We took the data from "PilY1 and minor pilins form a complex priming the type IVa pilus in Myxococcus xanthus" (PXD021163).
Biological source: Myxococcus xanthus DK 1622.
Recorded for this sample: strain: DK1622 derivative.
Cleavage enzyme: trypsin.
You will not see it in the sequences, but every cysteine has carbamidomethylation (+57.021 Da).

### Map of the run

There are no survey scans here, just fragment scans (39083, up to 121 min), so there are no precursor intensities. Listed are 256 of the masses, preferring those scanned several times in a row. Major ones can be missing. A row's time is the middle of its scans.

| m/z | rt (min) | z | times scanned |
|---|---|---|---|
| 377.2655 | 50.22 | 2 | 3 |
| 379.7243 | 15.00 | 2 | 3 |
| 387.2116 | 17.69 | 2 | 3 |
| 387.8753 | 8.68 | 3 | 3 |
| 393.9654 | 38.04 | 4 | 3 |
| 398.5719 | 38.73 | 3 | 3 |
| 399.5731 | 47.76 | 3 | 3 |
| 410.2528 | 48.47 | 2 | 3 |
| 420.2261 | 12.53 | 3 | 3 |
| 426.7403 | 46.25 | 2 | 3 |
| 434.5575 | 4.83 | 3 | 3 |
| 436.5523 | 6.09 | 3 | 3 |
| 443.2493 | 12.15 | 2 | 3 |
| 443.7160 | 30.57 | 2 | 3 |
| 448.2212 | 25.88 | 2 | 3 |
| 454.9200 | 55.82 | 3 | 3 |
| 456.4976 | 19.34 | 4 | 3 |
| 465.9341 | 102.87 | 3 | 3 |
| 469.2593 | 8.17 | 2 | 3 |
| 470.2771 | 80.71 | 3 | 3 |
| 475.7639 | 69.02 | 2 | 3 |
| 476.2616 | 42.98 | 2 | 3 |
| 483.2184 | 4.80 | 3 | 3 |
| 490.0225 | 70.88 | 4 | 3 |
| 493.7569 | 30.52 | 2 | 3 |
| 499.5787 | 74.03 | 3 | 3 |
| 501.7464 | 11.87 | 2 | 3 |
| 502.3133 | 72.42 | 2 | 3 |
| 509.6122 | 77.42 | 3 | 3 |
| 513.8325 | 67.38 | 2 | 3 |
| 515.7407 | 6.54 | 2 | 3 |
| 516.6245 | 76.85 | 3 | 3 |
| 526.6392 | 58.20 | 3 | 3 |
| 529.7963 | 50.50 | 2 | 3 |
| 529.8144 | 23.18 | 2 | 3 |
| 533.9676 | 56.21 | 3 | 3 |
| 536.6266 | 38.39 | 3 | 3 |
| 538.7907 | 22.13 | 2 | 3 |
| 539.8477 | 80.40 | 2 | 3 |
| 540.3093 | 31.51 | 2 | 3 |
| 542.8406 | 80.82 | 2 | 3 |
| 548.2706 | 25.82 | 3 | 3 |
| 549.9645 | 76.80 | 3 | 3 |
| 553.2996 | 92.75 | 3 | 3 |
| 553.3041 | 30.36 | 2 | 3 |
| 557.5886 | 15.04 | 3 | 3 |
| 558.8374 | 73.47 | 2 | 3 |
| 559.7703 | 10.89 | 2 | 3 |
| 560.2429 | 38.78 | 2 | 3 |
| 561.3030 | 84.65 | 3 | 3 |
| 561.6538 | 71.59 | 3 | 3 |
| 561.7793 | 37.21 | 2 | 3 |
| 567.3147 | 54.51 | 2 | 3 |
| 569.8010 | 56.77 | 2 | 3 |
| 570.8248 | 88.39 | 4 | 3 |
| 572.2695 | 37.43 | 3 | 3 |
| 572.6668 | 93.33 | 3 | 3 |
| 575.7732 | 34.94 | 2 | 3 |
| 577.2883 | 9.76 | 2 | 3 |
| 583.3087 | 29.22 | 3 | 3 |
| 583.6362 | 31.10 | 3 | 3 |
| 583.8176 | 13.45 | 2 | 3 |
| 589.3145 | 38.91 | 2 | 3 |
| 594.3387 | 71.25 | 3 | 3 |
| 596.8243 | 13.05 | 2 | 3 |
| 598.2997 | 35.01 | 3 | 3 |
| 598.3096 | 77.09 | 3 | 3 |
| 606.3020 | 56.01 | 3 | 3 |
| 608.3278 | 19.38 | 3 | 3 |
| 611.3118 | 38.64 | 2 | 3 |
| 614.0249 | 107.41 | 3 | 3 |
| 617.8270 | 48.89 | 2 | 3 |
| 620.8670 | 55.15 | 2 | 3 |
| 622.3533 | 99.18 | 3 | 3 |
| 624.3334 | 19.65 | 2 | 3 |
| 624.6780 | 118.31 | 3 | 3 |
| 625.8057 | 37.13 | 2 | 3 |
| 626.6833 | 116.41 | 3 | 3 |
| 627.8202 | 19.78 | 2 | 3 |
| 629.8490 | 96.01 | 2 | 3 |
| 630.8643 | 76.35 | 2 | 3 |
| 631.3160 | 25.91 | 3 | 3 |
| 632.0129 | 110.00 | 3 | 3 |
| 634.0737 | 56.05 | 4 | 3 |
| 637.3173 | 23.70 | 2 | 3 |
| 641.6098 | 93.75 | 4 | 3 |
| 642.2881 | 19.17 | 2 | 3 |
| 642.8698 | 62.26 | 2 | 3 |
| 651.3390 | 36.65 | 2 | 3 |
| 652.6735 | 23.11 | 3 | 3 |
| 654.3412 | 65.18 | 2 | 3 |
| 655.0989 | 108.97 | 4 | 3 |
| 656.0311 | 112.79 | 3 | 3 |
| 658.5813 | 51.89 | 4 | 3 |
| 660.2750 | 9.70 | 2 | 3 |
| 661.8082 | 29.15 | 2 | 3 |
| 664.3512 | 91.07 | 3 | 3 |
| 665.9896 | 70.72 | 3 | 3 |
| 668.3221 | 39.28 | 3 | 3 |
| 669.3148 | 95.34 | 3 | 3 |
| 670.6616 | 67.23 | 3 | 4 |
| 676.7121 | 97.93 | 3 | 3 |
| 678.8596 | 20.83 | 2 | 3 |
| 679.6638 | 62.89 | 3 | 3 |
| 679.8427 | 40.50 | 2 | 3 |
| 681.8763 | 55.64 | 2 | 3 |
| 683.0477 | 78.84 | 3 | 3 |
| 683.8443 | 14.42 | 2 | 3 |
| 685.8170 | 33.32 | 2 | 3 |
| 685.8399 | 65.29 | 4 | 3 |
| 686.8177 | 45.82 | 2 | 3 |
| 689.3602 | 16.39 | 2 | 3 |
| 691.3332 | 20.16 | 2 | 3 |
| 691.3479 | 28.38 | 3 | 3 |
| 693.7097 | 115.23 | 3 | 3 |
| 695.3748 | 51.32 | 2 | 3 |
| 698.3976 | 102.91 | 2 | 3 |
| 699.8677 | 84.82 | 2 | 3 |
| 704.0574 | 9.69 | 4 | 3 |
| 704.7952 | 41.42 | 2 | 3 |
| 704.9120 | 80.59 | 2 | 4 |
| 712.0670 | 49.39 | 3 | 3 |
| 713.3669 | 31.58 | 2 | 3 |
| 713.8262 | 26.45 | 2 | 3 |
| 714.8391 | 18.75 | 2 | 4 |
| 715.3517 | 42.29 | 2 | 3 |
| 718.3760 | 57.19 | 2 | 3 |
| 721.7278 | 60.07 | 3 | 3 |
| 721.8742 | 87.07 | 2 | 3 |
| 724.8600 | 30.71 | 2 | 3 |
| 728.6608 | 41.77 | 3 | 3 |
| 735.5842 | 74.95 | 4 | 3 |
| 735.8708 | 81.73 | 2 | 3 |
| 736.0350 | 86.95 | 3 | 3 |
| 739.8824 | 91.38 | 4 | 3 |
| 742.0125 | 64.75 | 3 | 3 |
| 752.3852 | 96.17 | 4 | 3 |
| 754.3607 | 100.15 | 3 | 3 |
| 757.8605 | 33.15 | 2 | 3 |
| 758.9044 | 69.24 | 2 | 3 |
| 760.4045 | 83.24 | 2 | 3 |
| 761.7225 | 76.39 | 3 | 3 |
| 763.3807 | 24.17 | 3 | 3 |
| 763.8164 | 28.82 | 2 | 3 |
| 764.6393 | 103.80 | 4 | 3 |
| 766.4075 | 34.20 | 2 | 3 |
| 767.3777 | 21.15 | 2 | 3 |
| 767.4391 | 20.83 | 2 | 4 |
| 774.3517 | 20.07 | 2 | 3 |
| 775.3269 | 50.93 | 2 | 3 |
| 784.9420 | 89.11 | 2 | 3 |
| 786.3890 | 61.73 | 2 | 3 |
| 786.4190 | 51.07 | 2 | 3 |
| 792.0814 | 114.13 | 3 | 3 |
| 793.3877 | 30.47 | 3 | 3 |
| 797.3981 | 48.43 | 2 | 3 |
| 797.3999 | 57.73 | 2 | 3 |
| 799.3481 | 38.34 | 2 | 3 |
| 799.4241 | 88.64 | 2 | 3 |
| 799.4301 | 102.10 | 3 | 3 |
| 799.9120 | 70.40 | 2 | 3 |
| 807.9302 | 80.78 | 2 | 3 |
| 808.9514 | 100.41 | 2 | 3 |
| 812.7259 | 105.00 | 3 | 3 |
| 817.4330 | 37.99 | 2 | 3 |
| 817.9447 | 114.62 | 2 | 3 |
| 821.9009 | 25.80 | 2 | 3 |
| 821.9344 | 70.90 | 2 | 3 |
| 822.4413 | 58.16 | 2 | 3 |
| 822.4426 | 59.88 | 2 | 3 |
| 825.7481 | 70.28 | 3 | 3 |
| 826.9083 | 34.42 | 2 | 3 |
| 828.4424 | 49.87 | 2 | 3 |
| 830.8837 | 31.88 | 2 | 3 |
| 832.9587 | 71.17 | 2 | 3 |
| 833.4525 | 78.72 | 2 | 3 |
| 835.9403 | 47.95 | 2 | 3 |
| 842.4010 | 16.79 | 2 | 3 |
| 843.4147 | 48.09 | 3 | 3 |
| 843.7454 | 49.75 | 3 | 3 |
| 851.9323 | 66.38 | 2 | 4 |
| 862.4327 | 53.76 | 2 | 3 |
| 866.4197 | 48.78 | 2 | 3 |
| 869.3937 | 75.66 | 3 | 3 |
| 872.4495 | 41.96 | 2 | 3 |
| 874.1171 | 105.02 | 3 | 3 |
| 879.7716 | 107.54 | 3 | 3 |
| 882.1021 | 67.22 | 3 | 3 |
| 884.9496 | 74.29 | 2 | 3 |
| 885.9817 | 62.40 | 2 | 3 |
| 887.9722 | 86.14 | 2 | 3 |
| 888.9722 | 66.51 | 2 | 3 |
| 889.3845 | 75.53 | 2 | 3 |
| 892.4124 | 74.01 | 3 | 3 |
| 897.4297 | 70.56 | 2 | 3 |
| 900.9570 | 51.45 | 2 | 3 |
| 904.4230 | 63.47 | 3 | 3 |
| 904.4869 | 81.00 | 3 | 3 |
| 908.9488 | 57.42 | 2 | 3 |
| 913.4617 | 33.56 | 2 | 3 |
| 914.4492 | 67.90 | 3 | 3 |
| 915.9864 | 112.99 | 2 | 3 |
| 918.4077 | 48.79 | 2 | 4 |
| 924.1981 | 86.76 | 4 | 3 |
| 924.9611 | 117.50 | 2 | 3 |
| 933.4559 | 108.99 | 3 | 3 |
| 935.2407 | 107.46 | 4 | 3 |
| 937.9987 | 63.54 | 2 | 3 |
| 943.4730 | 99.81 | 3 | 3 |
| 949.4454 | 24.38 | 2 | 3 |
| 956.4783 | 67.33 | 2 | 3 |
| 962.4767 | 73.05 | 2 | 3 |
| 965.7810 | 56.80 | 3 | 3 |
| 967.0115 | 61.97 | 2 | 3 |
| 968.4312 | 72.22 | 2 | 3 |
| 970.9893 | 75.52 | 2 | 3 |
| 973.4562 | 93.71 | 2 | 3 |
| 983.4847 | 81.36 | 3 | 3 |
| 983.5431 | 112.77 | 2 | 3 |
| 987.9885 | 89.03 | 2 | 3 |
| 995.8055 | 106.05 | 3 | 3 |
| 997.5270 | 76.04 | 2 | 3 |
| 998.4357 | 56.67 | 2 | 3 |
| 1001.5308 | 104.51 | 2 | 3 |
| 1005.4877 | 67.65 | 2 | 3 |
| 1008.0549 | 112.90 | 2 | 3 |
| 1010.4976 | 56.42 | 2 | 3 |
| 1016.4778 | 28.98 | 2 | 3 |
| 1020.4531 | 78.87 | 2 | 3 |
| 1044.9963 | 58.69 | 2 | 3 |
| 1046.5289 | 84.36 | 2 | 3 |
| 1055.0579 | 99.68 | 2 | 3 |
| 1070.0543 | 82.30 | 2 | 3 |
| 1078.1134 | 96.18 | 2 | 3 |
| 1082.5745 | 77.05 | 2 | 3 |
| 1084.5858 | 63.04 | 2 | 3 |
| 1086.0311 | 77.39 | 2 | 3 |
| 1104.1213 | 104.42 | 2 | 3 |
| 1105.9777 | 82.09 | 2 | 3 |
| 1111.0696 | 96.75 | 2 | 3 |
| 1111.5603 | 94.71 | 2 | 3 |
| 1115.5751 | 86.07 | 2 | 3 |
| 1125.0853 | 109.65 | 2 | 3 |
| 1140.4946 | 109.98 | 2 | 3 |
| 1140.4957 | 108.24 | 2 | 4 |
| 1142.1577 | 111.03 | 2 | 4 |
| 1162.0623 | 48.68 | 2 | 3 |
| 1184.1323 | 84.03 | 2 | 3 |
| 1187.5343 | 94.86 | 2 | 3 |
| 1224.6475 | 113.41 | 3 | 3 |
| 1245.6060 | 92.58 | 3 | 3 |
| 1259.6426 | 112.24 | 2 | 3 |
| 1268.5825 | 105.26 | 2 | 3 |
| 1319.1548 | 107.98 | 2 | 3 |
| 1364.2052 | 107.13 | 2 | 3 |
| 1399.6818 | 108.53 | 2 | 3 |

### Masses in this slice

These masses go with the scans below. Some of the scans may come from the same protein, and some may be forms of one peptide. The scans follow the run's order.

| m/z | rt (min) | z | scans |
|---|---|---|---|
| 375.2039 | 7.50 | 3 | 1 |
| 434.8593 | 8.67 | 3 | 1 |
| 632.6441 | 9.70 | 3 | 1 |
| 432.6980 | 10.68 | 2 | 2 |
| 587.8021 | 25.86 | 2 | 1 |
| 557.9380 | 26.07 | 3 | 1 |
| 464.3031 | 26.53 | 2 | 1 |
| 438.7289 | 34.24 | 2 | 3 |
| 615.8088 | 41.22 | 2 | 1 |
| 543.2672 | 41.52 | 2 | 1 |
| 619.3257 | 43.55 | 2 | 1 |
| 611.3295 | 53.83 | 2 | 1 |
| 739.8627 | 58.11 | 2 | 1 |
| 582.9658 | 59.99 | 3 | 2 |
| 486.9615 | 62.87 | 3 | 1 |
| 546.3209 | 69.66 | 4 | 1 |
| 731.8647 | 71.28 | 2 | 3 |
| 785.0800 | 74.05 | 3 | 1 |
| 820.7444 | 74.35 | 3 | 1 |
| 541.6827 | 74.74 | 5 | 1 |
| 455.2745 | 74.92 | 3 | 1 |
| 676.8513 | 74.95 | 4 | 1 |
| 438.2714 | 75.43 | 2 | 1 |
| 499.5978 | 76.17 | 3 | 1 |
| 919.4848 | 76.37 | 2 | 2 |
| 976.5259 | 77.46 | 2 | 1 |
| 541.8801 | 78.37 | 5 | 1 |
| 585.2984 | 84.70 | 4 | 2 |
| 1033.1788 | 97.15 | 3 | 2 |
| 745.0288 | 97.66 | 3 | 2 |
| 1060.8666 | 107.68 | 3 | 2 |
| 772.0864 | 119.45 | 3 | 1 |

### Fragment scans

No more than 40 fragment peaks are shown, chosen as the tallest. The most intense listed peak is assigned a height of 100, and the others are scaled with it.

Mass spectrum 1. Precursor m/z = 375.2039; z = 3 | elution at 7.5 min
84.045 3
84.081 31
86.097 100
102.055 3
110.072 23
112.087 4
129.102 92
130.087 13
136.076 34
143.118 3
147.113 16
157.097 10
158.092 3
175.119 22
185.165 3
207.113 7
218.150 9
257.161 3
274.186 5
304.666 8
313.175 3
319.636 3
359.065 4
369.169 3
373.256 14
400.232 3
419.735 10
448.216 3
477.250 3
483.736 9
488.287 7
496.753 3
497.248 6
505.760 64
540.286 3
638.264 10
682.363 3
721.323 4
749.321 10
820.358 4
Ions assigned: immonium L/I (86.097) | immonium H (110.072) | immonium R-NH3 (112.087) | a2 (143.118) | y1-NH3 (158.092) | y1 (175.119) | y2-NH3 (257.161) | y2 (274.186) | y5^2+ (313.175) | y3 (373.256) | y7^2+ (419.735) | y8^2+ (477.250) | y4 (488.287) | y9-H2O^2+ (496.753) | y9-NH3^2+ (497.248) | y9^2+ (505.760) | y6 (682.363)
Proposed sequence: IGDRGHDVVR
Conf.: 0.99

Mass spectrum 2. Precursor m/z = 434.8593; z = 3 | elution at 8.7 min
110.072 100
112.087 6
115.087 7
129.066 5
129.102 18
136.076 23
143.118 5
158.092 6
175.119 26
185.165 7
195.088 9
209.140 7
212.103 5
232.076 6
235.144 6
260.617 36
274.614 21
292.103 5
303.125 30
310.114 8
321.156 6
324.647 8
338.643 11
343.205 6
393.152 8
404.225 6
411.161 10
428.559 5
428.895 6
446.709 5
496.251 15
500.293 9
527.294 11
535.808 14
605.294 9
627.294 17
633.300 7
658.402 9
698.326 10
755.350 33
Ions assigned: immonium H (110.072) | immonium R-NH3 (112.087) | internal GA (129.066) | immonium Y (136.076) | y1-NH3 (158.092) | y1 (175.119) | b2 (195.088) | b5^2+ (274.614) | b3-H2O (292.103) | b6^2+ (303.125) | b3 (310.114) | y2-NH3 (321.156) | b7^2+ (338.643) | b4-H2O (393.152) | b4 (411.161) | y8^2+ (446.709) | y4 (496.251) | y5 (627.294) | y6 (698.326) | y7 (755.350)
Proposed sequence: HGDTHGAMSAYR
Conf.: 0.99

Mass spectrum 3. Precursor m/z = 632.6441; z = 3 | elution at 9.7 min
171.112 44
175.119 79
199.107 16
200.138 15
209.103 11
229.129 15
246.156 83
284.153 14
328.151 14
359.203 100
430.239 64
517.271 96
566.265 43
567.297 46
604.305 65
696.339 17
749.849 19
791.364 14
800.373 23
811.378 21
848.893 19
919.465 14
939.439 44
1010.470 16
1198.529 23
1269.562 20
Ions assigned: internal PT-CO (171.112) | y1 (175.119) | internal PT (199.107) | b2 (200.138) | internal HA (209.103) | y5^2+ (284.153) | y3 (359.203) | y4 (430.239) | y17^3+ (566.265) | y5 (567.297) | y6 (696.339) | y15^2+ (749.849) | y16-H2O^2+ (791.364) | y16^2+ (800.373) | y7 (811.378) | y17^2+ (848.893) | y8 (939.439) | y9 (1010.470) | y11 (1198.529) | y12 (1269.562)
Proposed sequence: KAPTGTAASTAQDEHAPSR
Conf.: 0.99

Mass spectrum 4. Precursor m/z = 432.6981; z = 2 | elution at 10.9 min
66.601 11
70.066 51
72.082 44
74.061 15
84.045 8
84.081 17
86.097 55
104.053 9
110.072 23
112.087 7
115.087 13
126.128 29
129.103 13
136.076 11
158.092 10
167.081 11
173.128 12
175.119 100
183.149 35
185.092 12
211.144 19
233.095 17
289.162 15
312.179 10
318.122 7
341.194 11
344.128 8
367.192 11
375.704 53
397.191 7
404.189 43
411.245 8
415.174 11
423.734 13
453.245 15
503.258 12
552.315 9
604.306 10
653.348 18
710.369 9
Ions assigned: immonium V (72.082) | immonium T (74.061) | immonium E-H2O (84.045) | immonium M (104.053) | immonium R-NH3 (112.087) | y1-NH3 (158.092) | y1 (175.119) | a2 (233.095) | y3 (289.162) | b3-H2O (344.128) | y4 (404.189) | y5 (503.258) | y6 (604.306)
Proposed sequence: EMTVN[Deamidated]GGR
Conf.: 0.99

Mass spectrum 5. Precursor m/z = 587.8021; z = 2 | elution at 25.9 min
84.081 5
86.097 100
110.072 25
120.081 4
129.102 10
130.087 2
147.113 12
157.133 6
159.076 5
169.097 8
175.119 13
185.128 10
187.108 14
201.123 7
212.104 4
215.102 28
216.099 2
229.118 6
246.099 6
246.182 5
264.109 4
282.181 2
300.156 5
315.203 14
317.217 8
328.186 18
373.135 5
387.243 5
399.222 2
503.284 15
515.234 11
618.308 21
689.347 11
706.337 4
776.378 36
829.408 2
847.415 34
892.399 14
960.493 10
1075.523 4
Ions assigned: immonium K-NH3 (84.081) | immonium L/I (86.097) | y1-H2O (129.102) | y1-NH3 (130.087) | y1 (147.113) | internal IA-CO (157.133) | internal AS (159.076) | internal IA (185.128) | a2 (187.108) | internal DI-CO (201.123) | b2 (215.102) | internal DI (229.118) | y2 (246.182) | internal DIA (300.156) | y3 (317.217) | b3 (328.186) | internal AN[Deamidated]GE (373.135) | b4 (399.222) | y5 (503.284) | y6 (618.308) | y7 (689.347) | y8 (776.378) | y9-H2O (829.408) | y9 (847.415) | y10 (960.493) | y11 (1075.523)
Proposed sequence: VDIASAN[Deamidated]GEAVK
Conf.: 0.99

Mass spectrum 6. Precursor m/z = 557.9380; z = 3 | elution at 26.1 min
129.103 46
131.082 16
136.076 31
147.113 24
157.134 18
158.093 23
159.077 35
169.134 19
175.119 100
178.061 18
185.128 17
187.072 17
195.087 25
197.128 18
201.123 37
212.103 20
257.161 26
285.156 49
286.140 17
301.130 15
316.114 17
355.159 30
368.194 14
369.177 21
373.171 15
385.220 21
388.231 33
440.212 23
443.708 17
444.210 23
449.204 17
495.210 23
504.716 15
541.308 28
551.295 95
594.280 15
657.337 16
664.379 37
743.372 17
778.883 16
Ions assigned: immonium Y (136.076) | y1-NH3 (158.093) | y1 (175.119) | b2 (195.087) | internal HY (301.130) | b6^2+ (355.159) | y3 (388.231) | b4 (495.210) | b9^2+ (504.716) | y4 (551.295) | b5 (594.280) | y5 (664.379)
Proposed sequence: GHYHVN[Deamidated]GNQLYVNR
Conf.: 0.90
Lower-ranked matches: GHYHVNGN[Deamidated]QLYVNR - 0.05

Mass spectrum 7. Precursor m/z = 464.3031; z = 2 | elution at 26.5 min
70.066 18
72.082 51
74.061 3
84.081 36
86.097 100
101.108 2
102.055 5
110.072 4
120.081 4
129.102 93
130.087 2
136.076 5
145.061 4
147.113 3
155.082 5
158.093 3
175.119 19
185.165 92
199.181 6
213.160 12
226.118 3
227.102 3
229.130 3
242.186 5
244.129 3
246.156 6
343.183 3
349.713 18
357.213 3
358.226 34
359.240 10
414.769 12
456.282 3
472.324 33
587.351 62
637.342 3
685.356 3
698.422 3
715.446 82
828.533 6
Ions assigned: immonium V (72.082) | immonium K-NH3 (84.081) | immonium L/I (86.097) | immonium K (101.108) | y1-NH3 (158.093) | y1 (175.119) | a2 (185.165) | b2 (213.160) | y2-NH3 (229.130) | internal IK (242.186) | internal KD (244.129) | y2 (246.156) | y6-NH3^2+ (349.713) | internal IKD (357.213) | y6^2+ (358.226) | y3 (359.240) | y7^2+ (414.769) | b4 (456.282) | y4 (472.324) | y5 (587.351) | y6-NH3 (698.422) | y6 (715.446) | y7 (828.533)
Proposed sequence: VIKDIIAR
Conf.: 0.99

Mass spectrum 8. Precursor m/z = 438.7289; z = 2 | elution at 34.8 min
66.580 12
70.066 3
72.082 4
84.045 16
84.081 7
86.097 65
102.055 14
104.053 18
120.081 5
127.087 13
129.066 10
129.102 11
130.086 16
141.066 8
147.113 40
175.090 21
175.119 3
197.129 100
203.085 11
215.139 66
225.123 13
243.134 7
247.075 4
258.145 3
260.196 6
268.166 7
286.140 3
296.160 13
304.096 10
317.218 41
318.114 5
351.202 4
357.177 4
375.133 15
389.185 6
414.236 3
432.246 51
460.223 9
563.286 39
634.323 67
Ions assigned: immonium E-H2O (84.045) | immonium K-NH3 (84.081) | immonium L/I (86.097) | a1 (102.055) | immonium M (104.053) | y1-H2O (129.102) | y1-NH3 (130.086) | y1 (147.113) | internal AM-CO (175.090) | internal AM (203.085) | a2 (215.139) | b2-H2O (225.123) | b2 (243.134) | internal MD (247.075) | y2 (260.196) | internal DGI (286.140) | b3-H2O (296.160) | internal MDG (304.096) | y3 (317.218) | internal AMD (318.114) | internal AMDG (375.133) | y4-H2O (414.236) | y4 (432.246) | y5 (563.286) | y6 (634.323)
Proposed sequence: ELAMDGIK
Conf.: 0.99

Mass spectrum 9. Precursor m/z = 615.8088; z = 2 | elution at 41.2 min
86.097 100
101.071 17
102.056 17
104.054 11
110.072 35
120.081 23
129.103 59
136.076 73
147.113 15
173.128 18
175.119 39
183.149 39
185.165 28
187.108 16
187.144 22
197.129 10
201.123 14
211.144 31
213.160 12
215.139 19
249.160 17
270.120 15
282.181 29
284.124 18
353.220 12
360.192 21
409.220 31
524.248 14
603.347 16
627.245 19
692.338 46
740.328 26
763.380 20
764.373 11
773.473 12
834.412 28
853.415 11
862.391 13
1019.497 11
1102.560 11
Ions assigned: immonium L/I (86.097) | immonium F (120.081) | y1 (175.119) | internal APL (282.181) | b3 (284.124) | internal APLA (353.220) | y3 (409.220) | y4 (524.248) | y6 (692.338) | y7 (763.380) | y8 (834.412)
Proposed sequence: DAPLAAPAN[Deamidated]SFR
Conf.: 0.99

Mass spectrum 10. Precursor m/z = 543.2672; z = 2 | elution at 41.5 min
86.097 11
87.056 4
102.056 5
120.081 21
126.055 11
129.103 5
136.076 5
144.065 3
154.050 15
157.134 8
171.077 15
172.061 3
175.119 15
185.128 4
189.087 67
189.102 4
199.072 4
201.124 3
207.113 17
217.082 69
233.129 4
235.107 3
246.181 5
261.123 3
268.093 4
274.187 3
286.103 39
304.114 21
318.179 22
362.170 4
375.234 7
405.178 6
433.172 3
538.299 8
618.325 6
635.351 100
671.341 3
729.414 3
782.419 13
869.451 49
Ions assigned: immonium E (102.056) | immonium F (120.081) | immonium Y (136.076) | y1 (175.119) | a2 (189.087) | b2-H2O (199.072) | internal TV (201.124) | internal SF-CO (207.113) | b2 (217.082) | internal PY-CO (233.129) | internal SF (235.107) | internal PY (261.123) | y2 (274.187) | b3-H2O (286.103) | b3 (304.114) | y5^2+ (318.179) | internal PYT (362.170) | y3 (375.234) | b4-H2O (433.172) | y4 (538.299) | y5-NH3 (618.325) | y5 (635.351) | y6 (782.419) | y7 (869.451)
Proposed sequence: SESFPYTVR
Conf.: 0.99

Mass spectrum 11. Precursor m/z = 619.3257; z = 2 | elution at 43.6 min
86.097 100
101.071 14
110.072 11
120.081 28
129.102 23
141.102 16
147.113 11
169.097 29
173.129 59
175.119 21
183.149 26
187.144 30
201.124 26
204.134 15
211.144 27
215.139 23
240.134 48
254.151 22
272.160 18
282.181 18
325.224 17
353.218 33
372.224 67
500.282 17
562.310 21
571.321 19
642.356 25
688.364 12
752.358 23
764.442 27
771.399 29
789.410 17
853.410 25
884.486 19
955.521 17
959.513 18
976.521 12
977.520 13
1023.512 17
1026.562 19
Ions assigned: immonium L/I (86.097) | y1 (175.119) | a2 (187.144) | b2 (215.139) | b3-H2O (254.151) | b3 (272.160) | y6-CH4SO (688.364) | y6 (752.358) | y7-CH4SO (789.410) | y7 (853.410) | y9-CH4SO (959.513) | y9 (1023.512)
Proposed sequence: ITGLTTEIM[Oxidation]SR
Conf.: 0.99
Probably mixed in: LPAALEAAGAPAGK, 2+, precursor 618.85. Ions: y1 (147.113) | y2 (204.134) | b2 (211.144) | b3 (282.181) | b4 (353.218) | y4 (372.224) | y6 (500.282) | y7 (571.321) | y8 (642.356) | y9 (771.399) | y10 (884.486) | y11 (955.521) | y12 (1026.562)

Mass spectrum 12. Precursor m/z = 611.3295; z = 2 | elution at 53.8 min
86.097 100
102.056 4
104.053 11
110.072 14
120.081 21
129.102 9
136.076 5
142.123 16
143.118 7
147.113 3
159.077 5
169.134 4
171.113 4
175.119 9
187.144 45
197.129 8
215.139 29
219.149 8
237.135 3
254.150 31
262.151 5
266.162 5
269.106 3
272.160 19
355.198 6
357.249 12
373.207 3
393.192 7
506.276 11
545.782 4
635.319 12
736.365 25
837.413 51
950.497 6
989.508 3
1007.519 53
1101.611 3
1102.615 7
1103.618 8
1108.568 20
Compared with scan 11, the neutral mass is about 15.99 Da lighter. The peaks in common include scan 11's b2, b3 and y1. Shifted by that mass: that scan's y6 to 736.365, y7 to 837.413, y9 to 1007.519.
Ions assigned: immonium L/I (86.097) | immonium E (102.056) | immonium M (104.053) | internal GL-CO (143.118) | internal TG (159.077) | internal GL (171.113) | y1 (175.119) | a2 (187.144) | b2-H2O (197.129) | b2 (215.139) | b3-H2O (254.150) | y2 (262.151) | b3 (272.160) | internal TGLT (373.207) | y3 (393.192) | y4 (506.276) | y10-H2O^2+ (545.782) | y5 (635.319) | y6 (736.365) | y7 (837.413) | y8 (950.497) | y9-H2O (989.508) | y9 (1007.519) | y10 (1108.568)
Proposed sequence: ITGLTTEIMSR
Conf.: 0.99

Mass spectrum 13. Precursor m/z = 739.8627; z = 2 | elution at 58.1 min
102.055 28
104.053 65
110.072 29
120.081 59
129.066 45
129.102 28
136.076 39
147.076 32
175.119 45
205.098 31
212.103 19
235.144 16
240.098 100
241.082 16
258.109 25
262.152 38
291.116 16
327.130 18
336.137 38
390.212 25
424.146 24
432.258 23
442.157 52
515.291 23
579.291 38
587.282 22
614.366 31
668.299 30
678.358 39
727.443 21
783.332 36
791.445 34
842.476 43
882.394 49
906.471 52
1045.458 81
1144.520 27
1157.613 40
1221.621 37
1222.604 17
Ions assigned: a1 (102.055) | immonium M (104.053) | y1 (175.119) | b2-H2O (240.098) | b2-NH3 (241.082) | b2 (258.109) | y2 (262.152) | b3-H2O (327.130) | y4 (432.258) | b4-H2O (442.157) | y5-CH4SO (515.291) | y5 (579.291) | y6-CH4SO (614.366) | y6 (678.358) | y7-CH4SO (727.443) | y7 (791.445) | y8-CH4SO (842.476) | y8 (906.471) | y11-CH4SO (1157.613) | y11 (1221.621)
Proposed sequence: EQSDLDLVM[Oxidation]AVSR
Conf.: 0.99
Probably mixed in: FGMVYVDYDSQR, 2+, precursor 740.33. Ions: b2 (205.098) | b3 (336.137) | y3 (390.212) | y5 (668.299) | y6 (783.332) | y7 (882.394) | y8 (1045.458) | y9 (1144.520)

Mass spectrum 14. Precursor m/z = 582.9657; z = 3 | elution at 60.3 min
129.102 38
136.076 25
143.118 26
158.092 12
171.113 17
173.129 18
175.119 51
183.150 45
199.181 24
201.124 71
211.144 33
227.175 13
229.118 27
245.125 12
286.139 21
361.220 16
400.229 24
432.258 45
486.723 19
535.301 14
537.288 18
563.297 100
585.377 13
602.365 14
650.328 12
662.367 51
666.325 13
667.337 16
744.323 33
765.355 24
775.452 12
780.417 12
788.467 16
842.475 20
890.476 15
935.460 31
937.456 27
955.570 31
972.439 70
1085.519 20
Ions assigned: internal AV-CO (143.118) | y1-NH3 (158.092) | internal AV (171.113) | y1 (175.119) | internal DL-CO (201.124) | internal DL (229.118) | y2-NH3 (245.125) | y3 (361.220) | y4 (432.258) | b8^2+ (486.723) | y5 (563.297) | y6 (662.367) | y12^2+ (667.337) | b6 (744.323) | y7 (775.452) | y8 (890.476) | b8 (972.439) | b9 (1085.519)
Proposed sequence: QREQSDLDLVMAVSR
Conf.: 0.99

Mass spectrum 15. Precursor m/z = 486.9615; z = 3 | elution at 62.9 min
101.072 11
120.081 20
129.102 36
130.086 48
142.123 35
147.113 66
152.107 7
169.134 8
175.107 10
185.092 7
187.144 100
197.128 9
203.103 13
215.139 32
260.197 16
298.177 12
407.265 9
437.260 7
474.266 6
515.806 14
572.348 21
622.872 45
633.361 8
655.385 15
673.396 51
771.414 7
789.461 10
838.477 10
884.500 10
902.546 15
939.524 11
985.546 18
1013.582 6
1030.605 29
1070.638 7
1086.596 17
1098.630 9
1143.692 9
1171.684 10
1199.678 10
Ions assigned: immonium Q (101.072) | immonium F (120.081) | y1-H2O (129.102) | y1-NH3 (130.086) | y1 (147.113) | internal TT-CO (175.107) | internal TT-H2O (185.092) | a2 (187.144) | b2-H2O (197.128) | internal TT (203.103) | b2 (215.139) | y2 (260.197) | b3-H2O (298.177) | y3 (407.265) | y8^2+ (515.806) | y9^2+ (572.348) | y10^2+ (622.872) | y5 (633.361) | y11^2+ (673.396) | y6 (789.461) | y7 (902.546) | y8-NH3 (1013.582) | y8 (1030.605) | y9 (1143.692) | a10 (1171.684) | b10 (1199.678)
Proposed sequence: ITTIQIRPEFIK
Conf.: 0.99

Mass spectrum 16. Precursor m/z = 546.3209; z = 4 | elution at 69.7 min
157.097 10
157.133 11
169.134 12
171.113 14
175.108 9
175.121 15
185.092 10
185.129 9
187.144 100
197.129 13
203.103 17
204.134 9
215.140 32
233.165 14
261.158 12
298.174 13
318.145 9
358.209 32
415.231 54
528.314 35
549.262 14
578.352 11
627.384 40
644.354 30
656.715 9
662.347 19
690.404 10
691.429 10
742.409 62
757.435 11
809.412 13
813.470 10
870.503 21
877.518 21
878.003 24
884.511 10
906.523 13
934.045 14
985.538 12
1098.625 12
Compared with scan 15, this peptide measures about 723.39 Da heavier. Shared peaks include that scan's b2. Moved by the same mass, divided by the ion's charge: that scan's y1 to 870.503 (y9 here), y9^2+ to 934.045 (y17^2+ here).
Ions assigned: internal IG (171.113) | internal TT-CO (175.108) | internal TT-H2O (185.092) | a2 (187.144) | b2-H2O (197.129) | internal TT (203.103) | y2 (204.134) | b2 (215.140) | y3 (261.158) | b3-H2O (298.174) | y4 (358.209) | y5 (415.231) | y6 (528.314) | y7 (627.384) | y18^3+ (656.715) | y19^3+ (690.404) | y8 (742.409) | y15^2+ (813.470) | y9 (870.503) | y17^2+ (934.045)
Proposed sequence: ITTIQIRPEFIKN[Deamidated]VIGPGGK
Conf.: 0.99

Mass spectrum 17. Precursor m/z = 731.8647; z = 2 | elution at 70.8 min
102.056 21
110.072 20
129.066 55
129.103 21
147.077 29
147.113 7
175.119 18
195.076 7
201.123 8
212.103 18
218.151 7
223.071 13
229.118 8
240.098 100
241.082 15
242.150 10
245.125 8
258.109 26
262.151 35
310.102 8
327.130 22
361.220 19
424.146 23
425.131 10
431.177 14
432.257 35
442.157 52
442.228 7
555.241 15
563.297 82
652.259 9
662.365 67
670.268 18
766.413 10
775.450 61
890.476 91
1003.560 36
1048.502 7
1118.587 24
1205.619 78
Relative to scan 13, this peptide measures about 16.00 Da lighter. Recurring here: scan 13's b2, y1, y2 and y4. Shifted by that mass: scan 13's y5 to 563.297, y6 to 662.365, y7 to 775.450, y8 to 890.476, y11 to 1205.619.
Ions assigned: a1 (102.056) | y1 (175.119) | internal DL-CO (201.123) | internal DL (229.118) | b2-H2O (240.098) | b2-NH3 (241.082) | y2-NH3 (245.125) | b2 (258.109) | y2 (262.151) | b3-H2O (327.130) | y3 (361.220) | internal SDLD (431.177) | y4 (432.257) | b4-H2O (442.157) | b5-H2O (555.241) | y5 (563.297) | y6 (662.365) | b6-H2O (670.268) | y7 (775.450) | y8 (890.476) | y9 (1003.560) | y10 (1118.587) | y11 (1205.619)
Proposed sequence: EQSDLDLVMAVSR
Conf.: 0.99

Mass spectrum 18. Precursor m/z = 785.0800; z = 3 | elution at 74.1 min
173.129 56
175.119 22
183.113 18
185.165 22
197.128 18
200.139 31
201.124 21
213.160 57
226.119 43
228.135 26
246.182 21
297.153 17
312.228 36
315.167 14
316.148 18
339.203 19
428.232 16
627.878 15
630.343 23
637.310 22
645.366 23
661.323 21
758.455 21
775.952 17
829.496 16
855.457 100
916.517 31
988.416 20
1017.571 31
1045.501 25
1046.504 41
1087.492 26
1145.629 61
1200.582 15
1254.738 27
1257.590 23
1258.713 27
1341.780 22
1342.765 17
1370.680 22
Ions assigned: a2 (173.129) | b2-H2O (183.113) | b2 (201.124) | internal PGA (226.119) | y2 (246.182) | b3 (316.148) | y9^2+ (428.232) | y6 (630.343) | y9 (855.457) | b9 (988.416) | b10 (1087.492) | b11 (1200.582) | b12 (1257.590) | b13 (1370.680)
Proposed sequence: SLDAMDHFAVLGLKPGAPASEVK
Conf.: 0.90

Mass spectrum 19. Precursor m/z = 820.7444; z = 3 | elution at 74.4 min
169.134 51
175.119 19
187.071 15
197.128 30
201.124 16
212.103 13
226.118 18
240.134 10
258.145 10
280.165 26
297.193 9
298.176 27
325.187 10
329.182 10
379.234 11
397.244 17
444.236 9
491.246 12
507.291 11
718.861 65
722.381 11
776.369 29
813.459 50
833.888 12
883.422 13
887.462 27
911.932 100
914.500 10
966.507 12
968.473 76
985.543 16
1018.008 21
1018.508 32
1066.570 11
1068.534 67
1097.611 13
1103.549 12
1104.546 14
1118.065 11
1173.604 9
Ions assigned: internal PV-CO (169.134) | y1 (175.119) | internal PV (197.128) | internal VT (201.124) | b3 (226.118) | internal PVT-H2O (280.165) | a4 (297.193) | internal PVT (298.176) | b4 (325.187) | internal GLTG (329.182) | internal PVTV (397.244) | b6-H2O (507.291) | y13^2+ (718.861) | y6 (722.381) | y14^2+ (776.369) | y15^2+ (833.888) | y16^2+ (883.422) | y17^2+ (911.932) | y18^2+ (968.473) | y19^2+ (1018.008) | y19^2+ isotope (1018.508) | y20^2+ (1068.534) | y21^2+ (1118.065)
Proposed sequence: GAPVTVLGVDDGLTGRDDVEATFR
Conf.: 0.90

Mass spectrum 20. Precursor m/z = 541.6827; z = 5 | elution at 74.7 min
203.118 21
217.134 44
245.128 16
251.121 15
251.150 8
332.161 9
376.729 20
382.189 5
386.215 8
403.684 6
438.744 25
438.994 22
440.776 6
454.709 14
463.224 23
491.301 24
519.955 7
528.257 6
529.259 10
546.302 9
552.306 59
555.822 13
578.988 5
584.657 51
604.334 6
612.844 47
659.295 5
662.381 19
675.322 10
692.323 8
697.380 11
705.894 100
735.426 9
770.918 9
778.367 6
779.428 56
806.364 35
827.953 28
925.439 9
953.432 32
Ions assigned: internal FP-CO (217.134) | internal FP (245.128) | a2 (251.121) | internal LH (251.150) | internal PFS (332.161) | y7^2+ (376.729) | internal MLH (382.189) | y4 (386.215) | b6^2+ (403.684) | y8^2+ (440.776) | y9^2+ (491.301) | y14^3+ (519.955) | internal LHYN (528.257) | b4 (529.259) | y15^3+ (552.306) | y10^2+ (555.822) | y16^3+ (584.657) | y11-NH3^2+ (604.334) | y11^2+ (612.844) | y12^2+ (662.381) | b5 (692.323) | y13-NH3^2+ (697.380) | y13^2+ (705.894) | y7-NH3 (735.426) | y14-NH3^2+ (770.918) | a6 (778.367) | y14^2+ (779.428) | b6 (806.364) | y15^2+ (827.953) | a7 (925.439) | b7 (953.432)
Proposed sequence: FMLHYNFPPFSVNETKPLRGPGR
Conf.: 0.99

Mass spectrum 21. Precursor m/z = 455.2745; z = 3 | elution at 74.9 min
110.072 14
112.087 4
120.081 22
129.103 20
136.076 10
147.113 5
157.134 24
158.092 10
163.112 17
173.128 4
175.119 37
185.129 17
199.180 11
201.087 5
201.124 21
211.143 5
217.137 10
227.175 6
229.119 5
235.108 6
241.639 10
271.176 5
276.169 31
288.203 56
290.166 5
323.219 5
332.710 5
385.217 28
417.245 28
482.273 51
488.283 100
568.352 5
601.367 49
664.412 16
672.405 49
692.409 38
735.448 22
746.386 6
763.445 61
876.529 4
Ions assigned: immonium R-NH3 (112.087) | internal LA-CO (157.134) | y1-NH3 (158.092) | y1 (175.119) | internal LA (185.129) | internal AE (201.087) | a2 (201.124) | internal PL (211.143) | b2 (229.119) | b4^2+ (241.639) | y2-NH3 (271.176) | y2 (288.203) | b5^2+ (290.166) | b3 (385.217) | y3 (417.245) | b4 (482.273) | y4 (488.283) | y10^2+ (568.352) | y5 (601.367) | a6 (664.412) | y6 (672.405) | b6 (692.409) | a7 (735.448) | b7 (763.445) | b8 (876.529)
Proposed sequence: DLRPPLALAELR
Conf.: 0.99

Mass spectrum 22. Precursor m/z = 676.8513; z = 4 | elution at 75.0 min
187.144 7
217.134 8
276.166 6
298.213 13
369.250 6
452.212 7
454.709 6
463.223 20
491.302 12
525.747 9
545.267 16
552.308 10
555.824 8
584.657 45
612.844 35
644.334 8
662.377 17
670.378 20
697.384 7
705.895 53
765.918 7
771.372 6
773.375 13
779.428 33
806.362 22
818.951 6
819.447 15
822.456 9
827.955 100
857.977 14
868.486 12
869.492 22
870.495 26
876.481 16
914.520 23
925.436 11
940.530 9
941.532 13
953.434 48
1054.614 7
Same neutral mass as scan 20, at another charge and at about the same time. Recurring here: scan 20's y10^2+, y11^2+, y12^2+, y13^2+, y14^2+, y15^2+, y15^3+ and y16^3+.
Ions assigned: y9^2+ (491.302) | b8^2+ (525.747) | y15^3+ (552.308) | y10^2+ (555.824) | y16^3+ (584.657) | y11^2+ (612.844) | y12^2+ (662.377) | y13-NH3^2+ (697.384) | y13^2+ (705.895) | y14^2+ (779.428) | b6 (806.362) | y15-H2O^2+ (818.951) | y15-NH3^2+ (819.447) | y15^2+ (827.955) | y16^2+ (876.481) | a7 (925.436) | b7 (953.434)
Proposed sequence: FMLHYNFPPFSVNETKPLRGPGR
Conf.: 0.90

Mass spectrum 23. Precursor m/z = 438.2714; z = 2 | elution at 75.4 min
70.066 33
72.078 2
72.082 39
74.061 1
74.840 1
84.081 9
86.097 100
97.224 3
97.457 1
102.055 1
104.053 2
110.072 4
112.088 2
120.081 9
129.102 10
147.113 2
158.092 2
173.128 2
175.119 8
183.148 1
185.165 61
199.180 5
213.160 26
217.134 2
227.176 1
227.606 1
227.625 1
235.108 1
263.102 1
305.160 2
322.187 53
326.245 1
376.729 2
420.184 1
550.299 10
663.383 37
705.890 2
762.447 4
Ions assigned: immonium V (72.082) | immonium L/I (86.097) | immonium R-NH3 (112.088) | immonium F (120.081) | y1-NH3 (158.092) | y1 (175.119) | a2 (185.165) | internal LL-CO (199.180) | b2 (213.160) | internal LL (227.176) | internal DF-CO (235.108) | internal DF (263.102) | y2-NH3 (305.160) | y2 (322.187) | b3 (326.245) | y3-NH3 (420.184) | y4 (550.299) | y5 (663.383) | y6 (762.447)
Proposed sequence: LVLLDFR
Conf.: 0.99

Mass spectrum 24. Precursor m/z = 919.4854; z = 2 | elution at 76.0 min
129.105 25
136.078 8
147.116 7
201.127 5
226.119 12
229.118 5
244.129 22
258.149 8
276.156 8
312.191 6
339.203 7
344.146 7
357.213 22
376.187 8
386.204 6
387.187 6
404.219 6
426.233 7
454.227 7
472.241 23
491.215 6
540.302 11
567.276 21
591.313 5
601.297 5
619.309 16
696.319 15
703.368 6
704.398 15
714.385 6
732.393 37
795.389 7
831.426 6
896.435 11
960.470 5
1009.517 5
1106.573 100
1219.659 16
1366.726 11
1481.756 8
Ions assigned: b2-H2O (226.119) | internal DI (229.118) | b2 (244.129) | y2 (276.156) | internal PLT (312.191) | b3-H2O (339.203) | internal DID (344.146) | b3 (357.213) | internal IDF (376.187) | y3-H2O (386.204) | y3-NH3 (387.187) | y3 (404.219) | b4-H2O (454.227) | b4 (472.241) | internal DIDF (491.215) | internal PLTVE (540.302) | y4 (567.276) | a5 (591.313) | b5-H2O (601.297) | b5 (619.309) | y5 (696.319) | internal PLTVEY (703.368) | a6 (704.398) | b6-H2O (714.385) | b6 (732.393) | y6 (795.389) | y7 (896.435) | y8 (1009.517) | y9 (1106.573) | y10 (1219.659) | y11 (1366.726) | y12 (1481.756)
Proposed sequence: KDIDFLPLTVEYQEK
Conf.: 0.99

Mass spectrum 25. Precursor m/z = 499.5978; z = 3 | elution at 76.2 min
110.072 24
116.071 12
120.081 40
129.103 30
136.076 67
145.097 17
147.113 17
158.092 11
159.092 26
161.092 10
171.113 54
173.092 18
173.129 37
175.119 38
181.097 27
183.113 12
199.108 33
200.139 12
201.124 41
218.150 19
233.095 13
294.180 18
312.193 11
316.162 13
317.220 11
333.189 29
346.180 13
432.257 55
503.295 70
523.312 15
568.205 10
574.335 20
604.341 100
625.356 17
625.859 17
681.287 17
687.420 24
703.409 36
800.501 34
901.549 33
Ions assigned: immonium Y (136.076) | internal TA-CO (145.097) | y1-NH3 (158.092) | internal AV (171.113) | internal TA (173.092) | internal VT-CO (173.129) | y1 (175.119) | internal VT-H2O (183.113) | internal VT (201.124) | internal TM (233.095) | y3-NH3 (316.162) | y3 (333.189) | internal TML (346.180) | y4 (432.257) | y5 (503.295) | b5 (568.205) | y6 (604.341) | b6 (681.287) | y7 (703.409)
Proposed sequence: YGDTMLLVTAVSAR
Conf.: 0.99

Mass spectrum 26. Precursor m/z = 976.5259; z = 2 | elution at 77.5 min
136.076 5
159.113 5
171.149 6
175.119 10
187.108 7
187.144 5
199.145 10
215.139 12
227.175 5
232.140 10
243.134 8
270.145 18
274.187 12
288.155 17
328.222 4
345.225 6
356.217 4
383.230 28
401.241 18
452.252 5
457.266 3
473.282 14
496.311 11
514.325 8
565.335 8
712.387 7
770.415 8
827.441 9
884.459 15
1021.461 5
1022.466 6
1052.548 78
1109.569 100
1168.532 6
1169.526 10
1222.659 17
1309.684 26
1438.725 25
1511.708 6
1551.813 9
Ions assigned: a2 (159.113) | y1 (175.119) | b2 (187.108) | internal TL-CO (187.144) | internal TL (215.139) | internal LI (227.175) | y2 (232.140) | internal IE (243.134) | b3-H2O (270.145) | b3 (288.155) | internal TLI (328.222) | y3 (345.225) | internal LIE (356.217) | b4-H2O (383.230) | b4 (401.241) | internal TLIE (457.266) | y5 (473.282) | b5-H2O (496.311) | b5 (514.325) | b7-H2O (712.387) | y8 (770.415) | y9 (827.441) | y10 (884.459) | y12 (1052.548) | y13 (1109.569) | y14 (1222.659) | y15 (1309.684) | y16 (1438.725) | y17 (1551.813)
Proposed sequence: SVTLIESLGPAGGPAEGALGR
Conf.: 0.99

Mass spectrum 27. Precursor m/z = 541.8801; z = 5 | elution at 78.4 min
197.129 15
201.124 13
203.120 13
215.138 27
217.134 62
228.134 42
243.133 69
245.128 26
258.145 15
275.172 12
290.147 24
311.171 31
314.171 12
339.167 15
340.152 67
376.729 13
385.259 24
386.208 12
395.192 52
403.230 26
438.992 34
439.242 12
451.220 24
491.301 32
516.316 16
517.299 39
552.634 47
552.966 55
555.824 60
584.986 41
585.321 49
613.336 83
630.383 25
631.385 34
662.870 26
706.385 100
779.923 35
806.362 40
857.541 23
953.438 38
Compared with scan 20, this peptide measures about 0.99 Da heavier. The peaks in common include scan 20's b6, b7, y4, y7^2+, y9^2+ and y10^2+. Shifted by that mass, divided by the ion's charge: scan 20's y11^2+ to 613.336, y12^2+ to 662.870, y13^2+ to 706.385, y14^2+ to 779.923, y15^3+ to 552.634.
Ions assigned: y7^2+ (376.729) | y4 (386.208) | y9^2+ (491.301) | y15^3+ (552.634) | y15^3+ isotope (552.966) | y10^2+ (555.824) | y16^3+ (584.986) | y16^3+ isotope (585.321) | y11^2+ (613.336) | y12^2+ (662.870) | y13^2+ (706.385) | y14^2+ (779.923) | b6 (806.362) | b7 (953.438)
Proposed sequence: FMLHYNFPPFSVN[Deamidated]ETKPLRGPGR
Conf.: 0.99

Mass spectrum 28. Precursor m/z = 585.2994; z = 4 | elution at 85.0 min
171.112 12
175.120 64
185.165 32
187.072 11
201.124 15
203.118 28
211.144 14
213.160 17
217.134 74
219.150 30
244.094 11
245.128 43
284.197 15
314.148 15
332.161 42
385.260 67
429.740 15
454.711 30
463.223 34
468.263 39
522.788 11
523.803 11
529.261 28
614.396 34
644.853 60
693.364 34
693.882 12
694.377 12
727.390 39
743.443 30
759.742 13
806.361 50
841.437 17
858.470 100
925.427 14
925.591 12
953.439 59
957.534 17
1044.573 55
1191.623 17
Against scan 27, this peptide measures about 367.20 Da lighter. The peaks in common include scan 27's b6 and b7. Moved by the same mass, divided by the ion's charge: that scan's y11^2+ to 429.740 (y7^2+ here), y13^2+ to 522.788 (y9^2+ here).
Ions assigned: y1 (175.120) | internal PL (211.144) | internal FP-CO (217.134) | internal FP (245.128) | internal PFS-H2O (314.148) | internal PFS (332.161) | y3 (385.260) | y7^2+ (429.740) | y9^2+ (522.788) | b4 (529.261) | y5 (614.396) | y11^2+ (644.853) | y12^2+ (693.364) | y6 (743.443) | b6 (806.361) | y7-NH3 (841.437) | y7 (858.470) | b7 (953.439) | y8 (957.534) | y9 (1044.573) | y10 (1191.623)
Proposed sequence: FMLHYNFPPFSVN[Deamidated]ETKPLR
Conf.: 0.99

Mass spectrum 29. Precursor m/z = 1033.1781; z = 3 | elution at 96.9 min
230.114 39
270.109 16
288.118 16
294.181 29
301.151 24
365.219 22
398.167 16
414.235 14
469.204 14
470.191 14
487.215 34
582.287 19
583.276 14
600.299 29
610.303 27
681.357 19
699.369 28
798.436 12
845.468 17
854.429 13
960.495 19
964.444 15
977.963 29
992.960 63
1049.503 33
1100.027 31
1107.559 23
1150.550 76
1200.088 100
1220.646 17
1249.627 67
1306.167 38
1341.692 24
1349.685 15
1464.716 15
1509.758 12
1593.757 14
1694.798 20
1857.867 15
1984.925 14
Ions assigned: internal TQ (230.114) | b3-H2O (270.109) | b3 (288.118) | y2 (294.181) | internal TQA (301.151) | y3 (365.219) | b4-H2O (398.167) | internal TQAL (414.235) | b5-H2O (469.204) | b5-NH3 (470.191) | b5 (487.215) | b6-H2O (582.287) | b6-NH3 (583.276) | b6 (600.299) | y6 (610.303) | b7-H2O (681.357) | b7 (699.369) | b8 (798.436) | y8 (854.429) | y17^2+ (964.444) | y18^2+ (992.960) | y19^2+ (1049.503) | y20^2+ (1100.027) | y21^2+ (1150.550) | y22^2+ (1200.088) | y23^2+ (1249.627) | y24^2+ (1306.167) | y25^2+ (1341.692) | y13 (1509.758) | y18 (1984.925)
Proposed sequence: GETQALVVTTLGTSDDEQRLEMLGGMAFK
Conf.: 0.99

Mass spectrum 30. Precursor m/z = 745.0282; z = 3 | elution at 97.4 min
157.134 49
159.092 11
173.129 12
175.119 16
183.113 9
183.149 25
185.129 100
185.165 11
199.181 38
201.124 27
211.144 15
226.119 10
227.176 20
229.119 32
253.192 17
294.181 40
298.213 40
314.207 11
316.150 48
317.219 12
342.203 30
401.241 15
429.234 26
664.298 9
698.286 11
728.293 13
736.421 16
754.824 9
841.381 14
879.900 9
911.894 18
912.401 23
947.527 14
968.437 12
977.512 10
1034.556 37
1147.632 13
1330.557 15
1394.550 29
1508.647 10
Ions assigned: a2 (157.134) | b2 (185.129) | y2 (294.181) | b3 (298.213) | internal ILS (314.207) | internal LSD (316.150) | internal DIL (342.203) | internal ILSD (429.234) | y6-CH4SO (664.298) | y6 (728.293) | y7 (841.381) | y16-CH4SO^2+ (879.900) | y16^2+ (911.894) | y16^2+ isotope (912.401) | y17^2+ (968.437) | y12-CH4SO (1330.557) | y12 (1394.550)
Proposed sequence: IAILSDILGDEDHLGDM[Oxidation]DFK
Conf.: 0.90

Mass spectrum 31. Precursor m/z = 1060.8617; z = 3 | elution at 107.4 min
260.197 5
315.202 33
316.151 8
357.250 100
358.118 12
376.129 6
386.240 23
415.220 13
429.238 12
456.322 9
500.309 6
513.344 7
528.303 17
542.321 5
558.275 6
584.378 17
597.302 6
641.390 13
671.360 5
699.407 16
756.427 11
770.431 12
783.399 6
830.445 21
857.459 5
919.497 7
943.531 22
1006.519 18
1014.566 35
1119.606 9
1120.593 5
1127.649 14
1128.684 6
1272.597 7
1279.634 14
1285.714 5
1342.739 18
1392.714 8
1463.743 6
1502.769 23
Ions assigned: y2 (260.197) | internal SDI (316.151) | y3 (357.250) | internal CGGT (376.129) | b4 (415.220) | internal SDIL (429.238) | y4 (456.322) | a5 (500.309) | y5 (513.344) | b5 (528.303) | y6 (584.378) | b6 (641.390) | y7 (699.407) | b7 (770.431) | y8 (830.445) | b8 (857.459) | y9 (943.531) | y10 (1014.566) | y11 (1127.649) | b13-NH3 (1272.597) | y13 (1285.714) | y14 (1342.739) | y15 (1502.769)
Proposed sequence: LVSDILESNGSSSMASVCGGTLALMDAGVPLK via the M+1 peak
Conf.: 0.75
Lower-ranked matches: LVSDILESN[Deamidated]GSSSMASVCGGTLALMDAGVPLK - 0.15

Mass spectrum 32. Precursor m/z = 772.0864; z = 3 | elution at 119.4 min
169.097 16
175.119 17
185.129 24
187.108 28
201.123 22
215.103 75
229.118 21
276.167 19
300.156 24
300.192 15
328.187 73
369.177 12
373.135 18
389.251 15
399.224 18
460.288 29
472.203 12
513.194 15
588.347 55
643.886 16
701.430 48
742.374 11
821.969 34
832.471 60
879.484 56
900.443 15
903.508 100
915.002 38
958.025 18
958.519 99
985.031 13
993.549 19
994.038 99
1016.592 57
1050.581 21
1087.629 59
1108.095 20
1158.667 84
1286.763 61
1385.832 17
Against scan 5, the neutral mass is about 1139.65 Da heavier. Shared peaks include that scan's b2, b3 and b4. Moved by the same mass: that scan's y1 to 1286.763 (y12 here), y2 to 1385.832 (y13 here).
Ions assigned: y1 (175.119) | internal IA (185.129) | a2 (187.108) | internal DI-CO (201.123) | b2 (215.103) | internal DI (229.118) | y2 (276.167) | internal DIA (300.156) | a3 (300.192) | b3 (328.187) | internal AN[Deamidated]GE (373.135) | y3 (389.251) | b4 (399.224) | y4 (460.288) | y5 (588.347) | y12^2+ (643.886) | y6 (701.430) | y16^2+ (821.969) | y7 (832.471) | y17^2+ (879.484) | y8 (903.508) | y18^2+ (915.002) | y19^2+ (958.519) | y20-H2O^2+ (985.031) | y20^2+ (994.038) | y9 (1016.592) | y21^2+ (1050.581) | y10 (1087.629) | y22^2+ (1108.095) | y11 (1158.667) | y12 (1286.763) | y13 (1385.832)
Proposed sequence: VDIASAN[Deamidated]GEAVKAAIAMIQALTR
Conf.: 0.99

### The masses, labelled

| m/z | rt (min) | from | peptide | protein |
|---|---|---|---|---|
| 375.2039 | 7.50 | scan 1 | IGDRGHDVVR | pnp |
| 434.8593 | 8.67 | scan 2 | HGDTHGAMSAYR | DnaJ domain protein (Q1D7Z9) |
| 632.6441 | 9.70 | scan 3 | KAPTGTAASTAQDEHAPSR | Serine/threonine protein kinase (Q1CYT6) |
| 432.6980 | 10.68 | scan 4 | EMTVN[Deamidated]GGR | pnp |
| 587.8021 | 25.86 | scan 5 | VDIASAN[Deamidated]GEAVK | pnp |
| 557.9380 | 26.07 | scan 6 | GHYHVN[Deamidated]GNQLYVNR (site uncertain) | Ser/Thr protein phosphatase family protein (Q1CWY6) |
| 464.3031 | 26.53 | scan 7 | VIKDIIAR | pnp |
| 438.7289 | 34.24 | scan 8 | ELAMDGIK | pnp |
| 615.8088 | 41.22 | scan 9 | DAPLAAPAN[Deamidated]SFR | Ser/Thr protein phosphatase family protein (Q1CWY6) |
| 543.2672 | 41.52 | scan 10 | SESFPYTVR | pnp |
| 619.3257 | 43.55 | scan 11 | ITGLTTEIM[Oxidation]SR | pnp |
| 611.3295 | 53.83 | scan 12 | ITGLTTEIMSR | pnp |
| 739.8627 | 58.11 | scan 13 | EQSDLDLVM[Oxidation]AVSR | pnp |
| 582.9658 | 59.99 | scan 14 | QREQSDLDLVMAVSR | pnp |
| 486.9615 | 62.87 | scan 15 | ITTIQIRPEFIK | pnp |
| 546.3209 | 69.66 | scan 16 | ITTIQIRPEFIKN[Deamidated]VIGPGGK | pnp |
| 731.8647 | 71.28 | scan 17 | EQSDLDLVMAVSR | pnp |
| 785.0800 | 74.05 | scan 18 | SLDAMDHFAVLGLKPGAPASEVK | DnaJ domain protein (Q1D7Z9) |
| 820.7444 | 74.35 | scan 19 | GAPVTVLGVDDGLTGRDDVEATFR | Ser/Thr protein phosphatase family protein (Q1CWY6) |
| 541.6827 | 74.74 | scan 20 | FMLHYNFPPFSVNETKPLRGPGR | pnp |
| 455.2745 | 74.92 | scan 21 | DLRPPLALAELR | Serine/threonine protein kinase (Q1CYT6) |
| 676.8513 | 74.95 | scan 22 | FMLHYNFPPFSVNETKPLRGPGR | pnp |
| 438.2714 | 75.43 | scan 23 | LVLLDFR | Hydrolase, alpha/beta fold family (Q1CZR4) |
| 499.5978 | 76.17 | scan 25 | YGDTMLLVTAVSAR | pnp |
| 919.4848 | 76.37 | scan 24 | KDIDFLPLTVEYQEK | pnp |
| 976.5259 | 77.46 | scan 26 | SVTLIESLGPAGGPAEGALGR | Hydrolase, alpha/beta fold family (Q1CZR4) |
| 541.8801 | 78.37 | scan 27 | FMLHYNFPPFSVN[Deamidated]ETKPLRGPGR | pnp |
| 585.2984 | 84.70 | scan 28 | FMLHYNFPPFSVN[Deamidated]ETKPLR | pnp |
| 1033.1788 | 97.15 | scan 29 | GETQALVVTTLGTSDDEQRLEMLGGMAFK | pnp |
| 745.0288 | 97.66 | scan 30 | IAILSDILGDEDHLGDM[Oxidation]DFK | pnp |
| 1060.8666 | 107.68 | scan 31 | LVSDILESNGSSSMASVCGGTLALMDAGVPLK via the M+1 peak (uncertain) | pnp |
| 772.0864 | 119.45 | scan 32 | VDIASAN[Deamidated]GEAVKAAIAMIQALTR | pnp |

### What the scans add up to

- Scans 1, 4, 5, 7, 8, 10, 11, 12, 13, 14, 15, 16, 17, 20, 22, 24, 25, 27, 28, 29, 30, 31 and 32: 19 peptides of Polyribonucleotide nucleotidyltransferase (pnp, Q1DAM1). These scans cover residues 32-45, 48-62, 165-179, 245-252, 308-325, 346-374, 376-398, 418-458, 475-494, 511-521, 555-582 and 595-617 of its 722 residues.
- Scans 2 and 18: 2 peptides of DnaJ domain protein (MXAN_3015, Q1D7Z9). These scans cover residues 94-116 and 331-342 of its 434 residues.
- Scans 3 and 21: 2 peptides of Serine/threonine protein kinase (MXAN_6312, Q1CYT6). These scans cover residues 361-379 and 510-521 of its 691 residues.
- Scans 6, 9 and 19: 3 peptides of Ser/Thr protein phosphatase family protein (MXAN_6972, Q1CWY6). These scans cover residues 10-21, 173-196 and 255-268 of its 300 residues.
- Scans 23 and 26: 2 peptides of Hydrolase, alpha/beta fold family (MXAN_5974, Q1CZR4). These scans cover residues 56-62 and 122-142 of its 284 residues.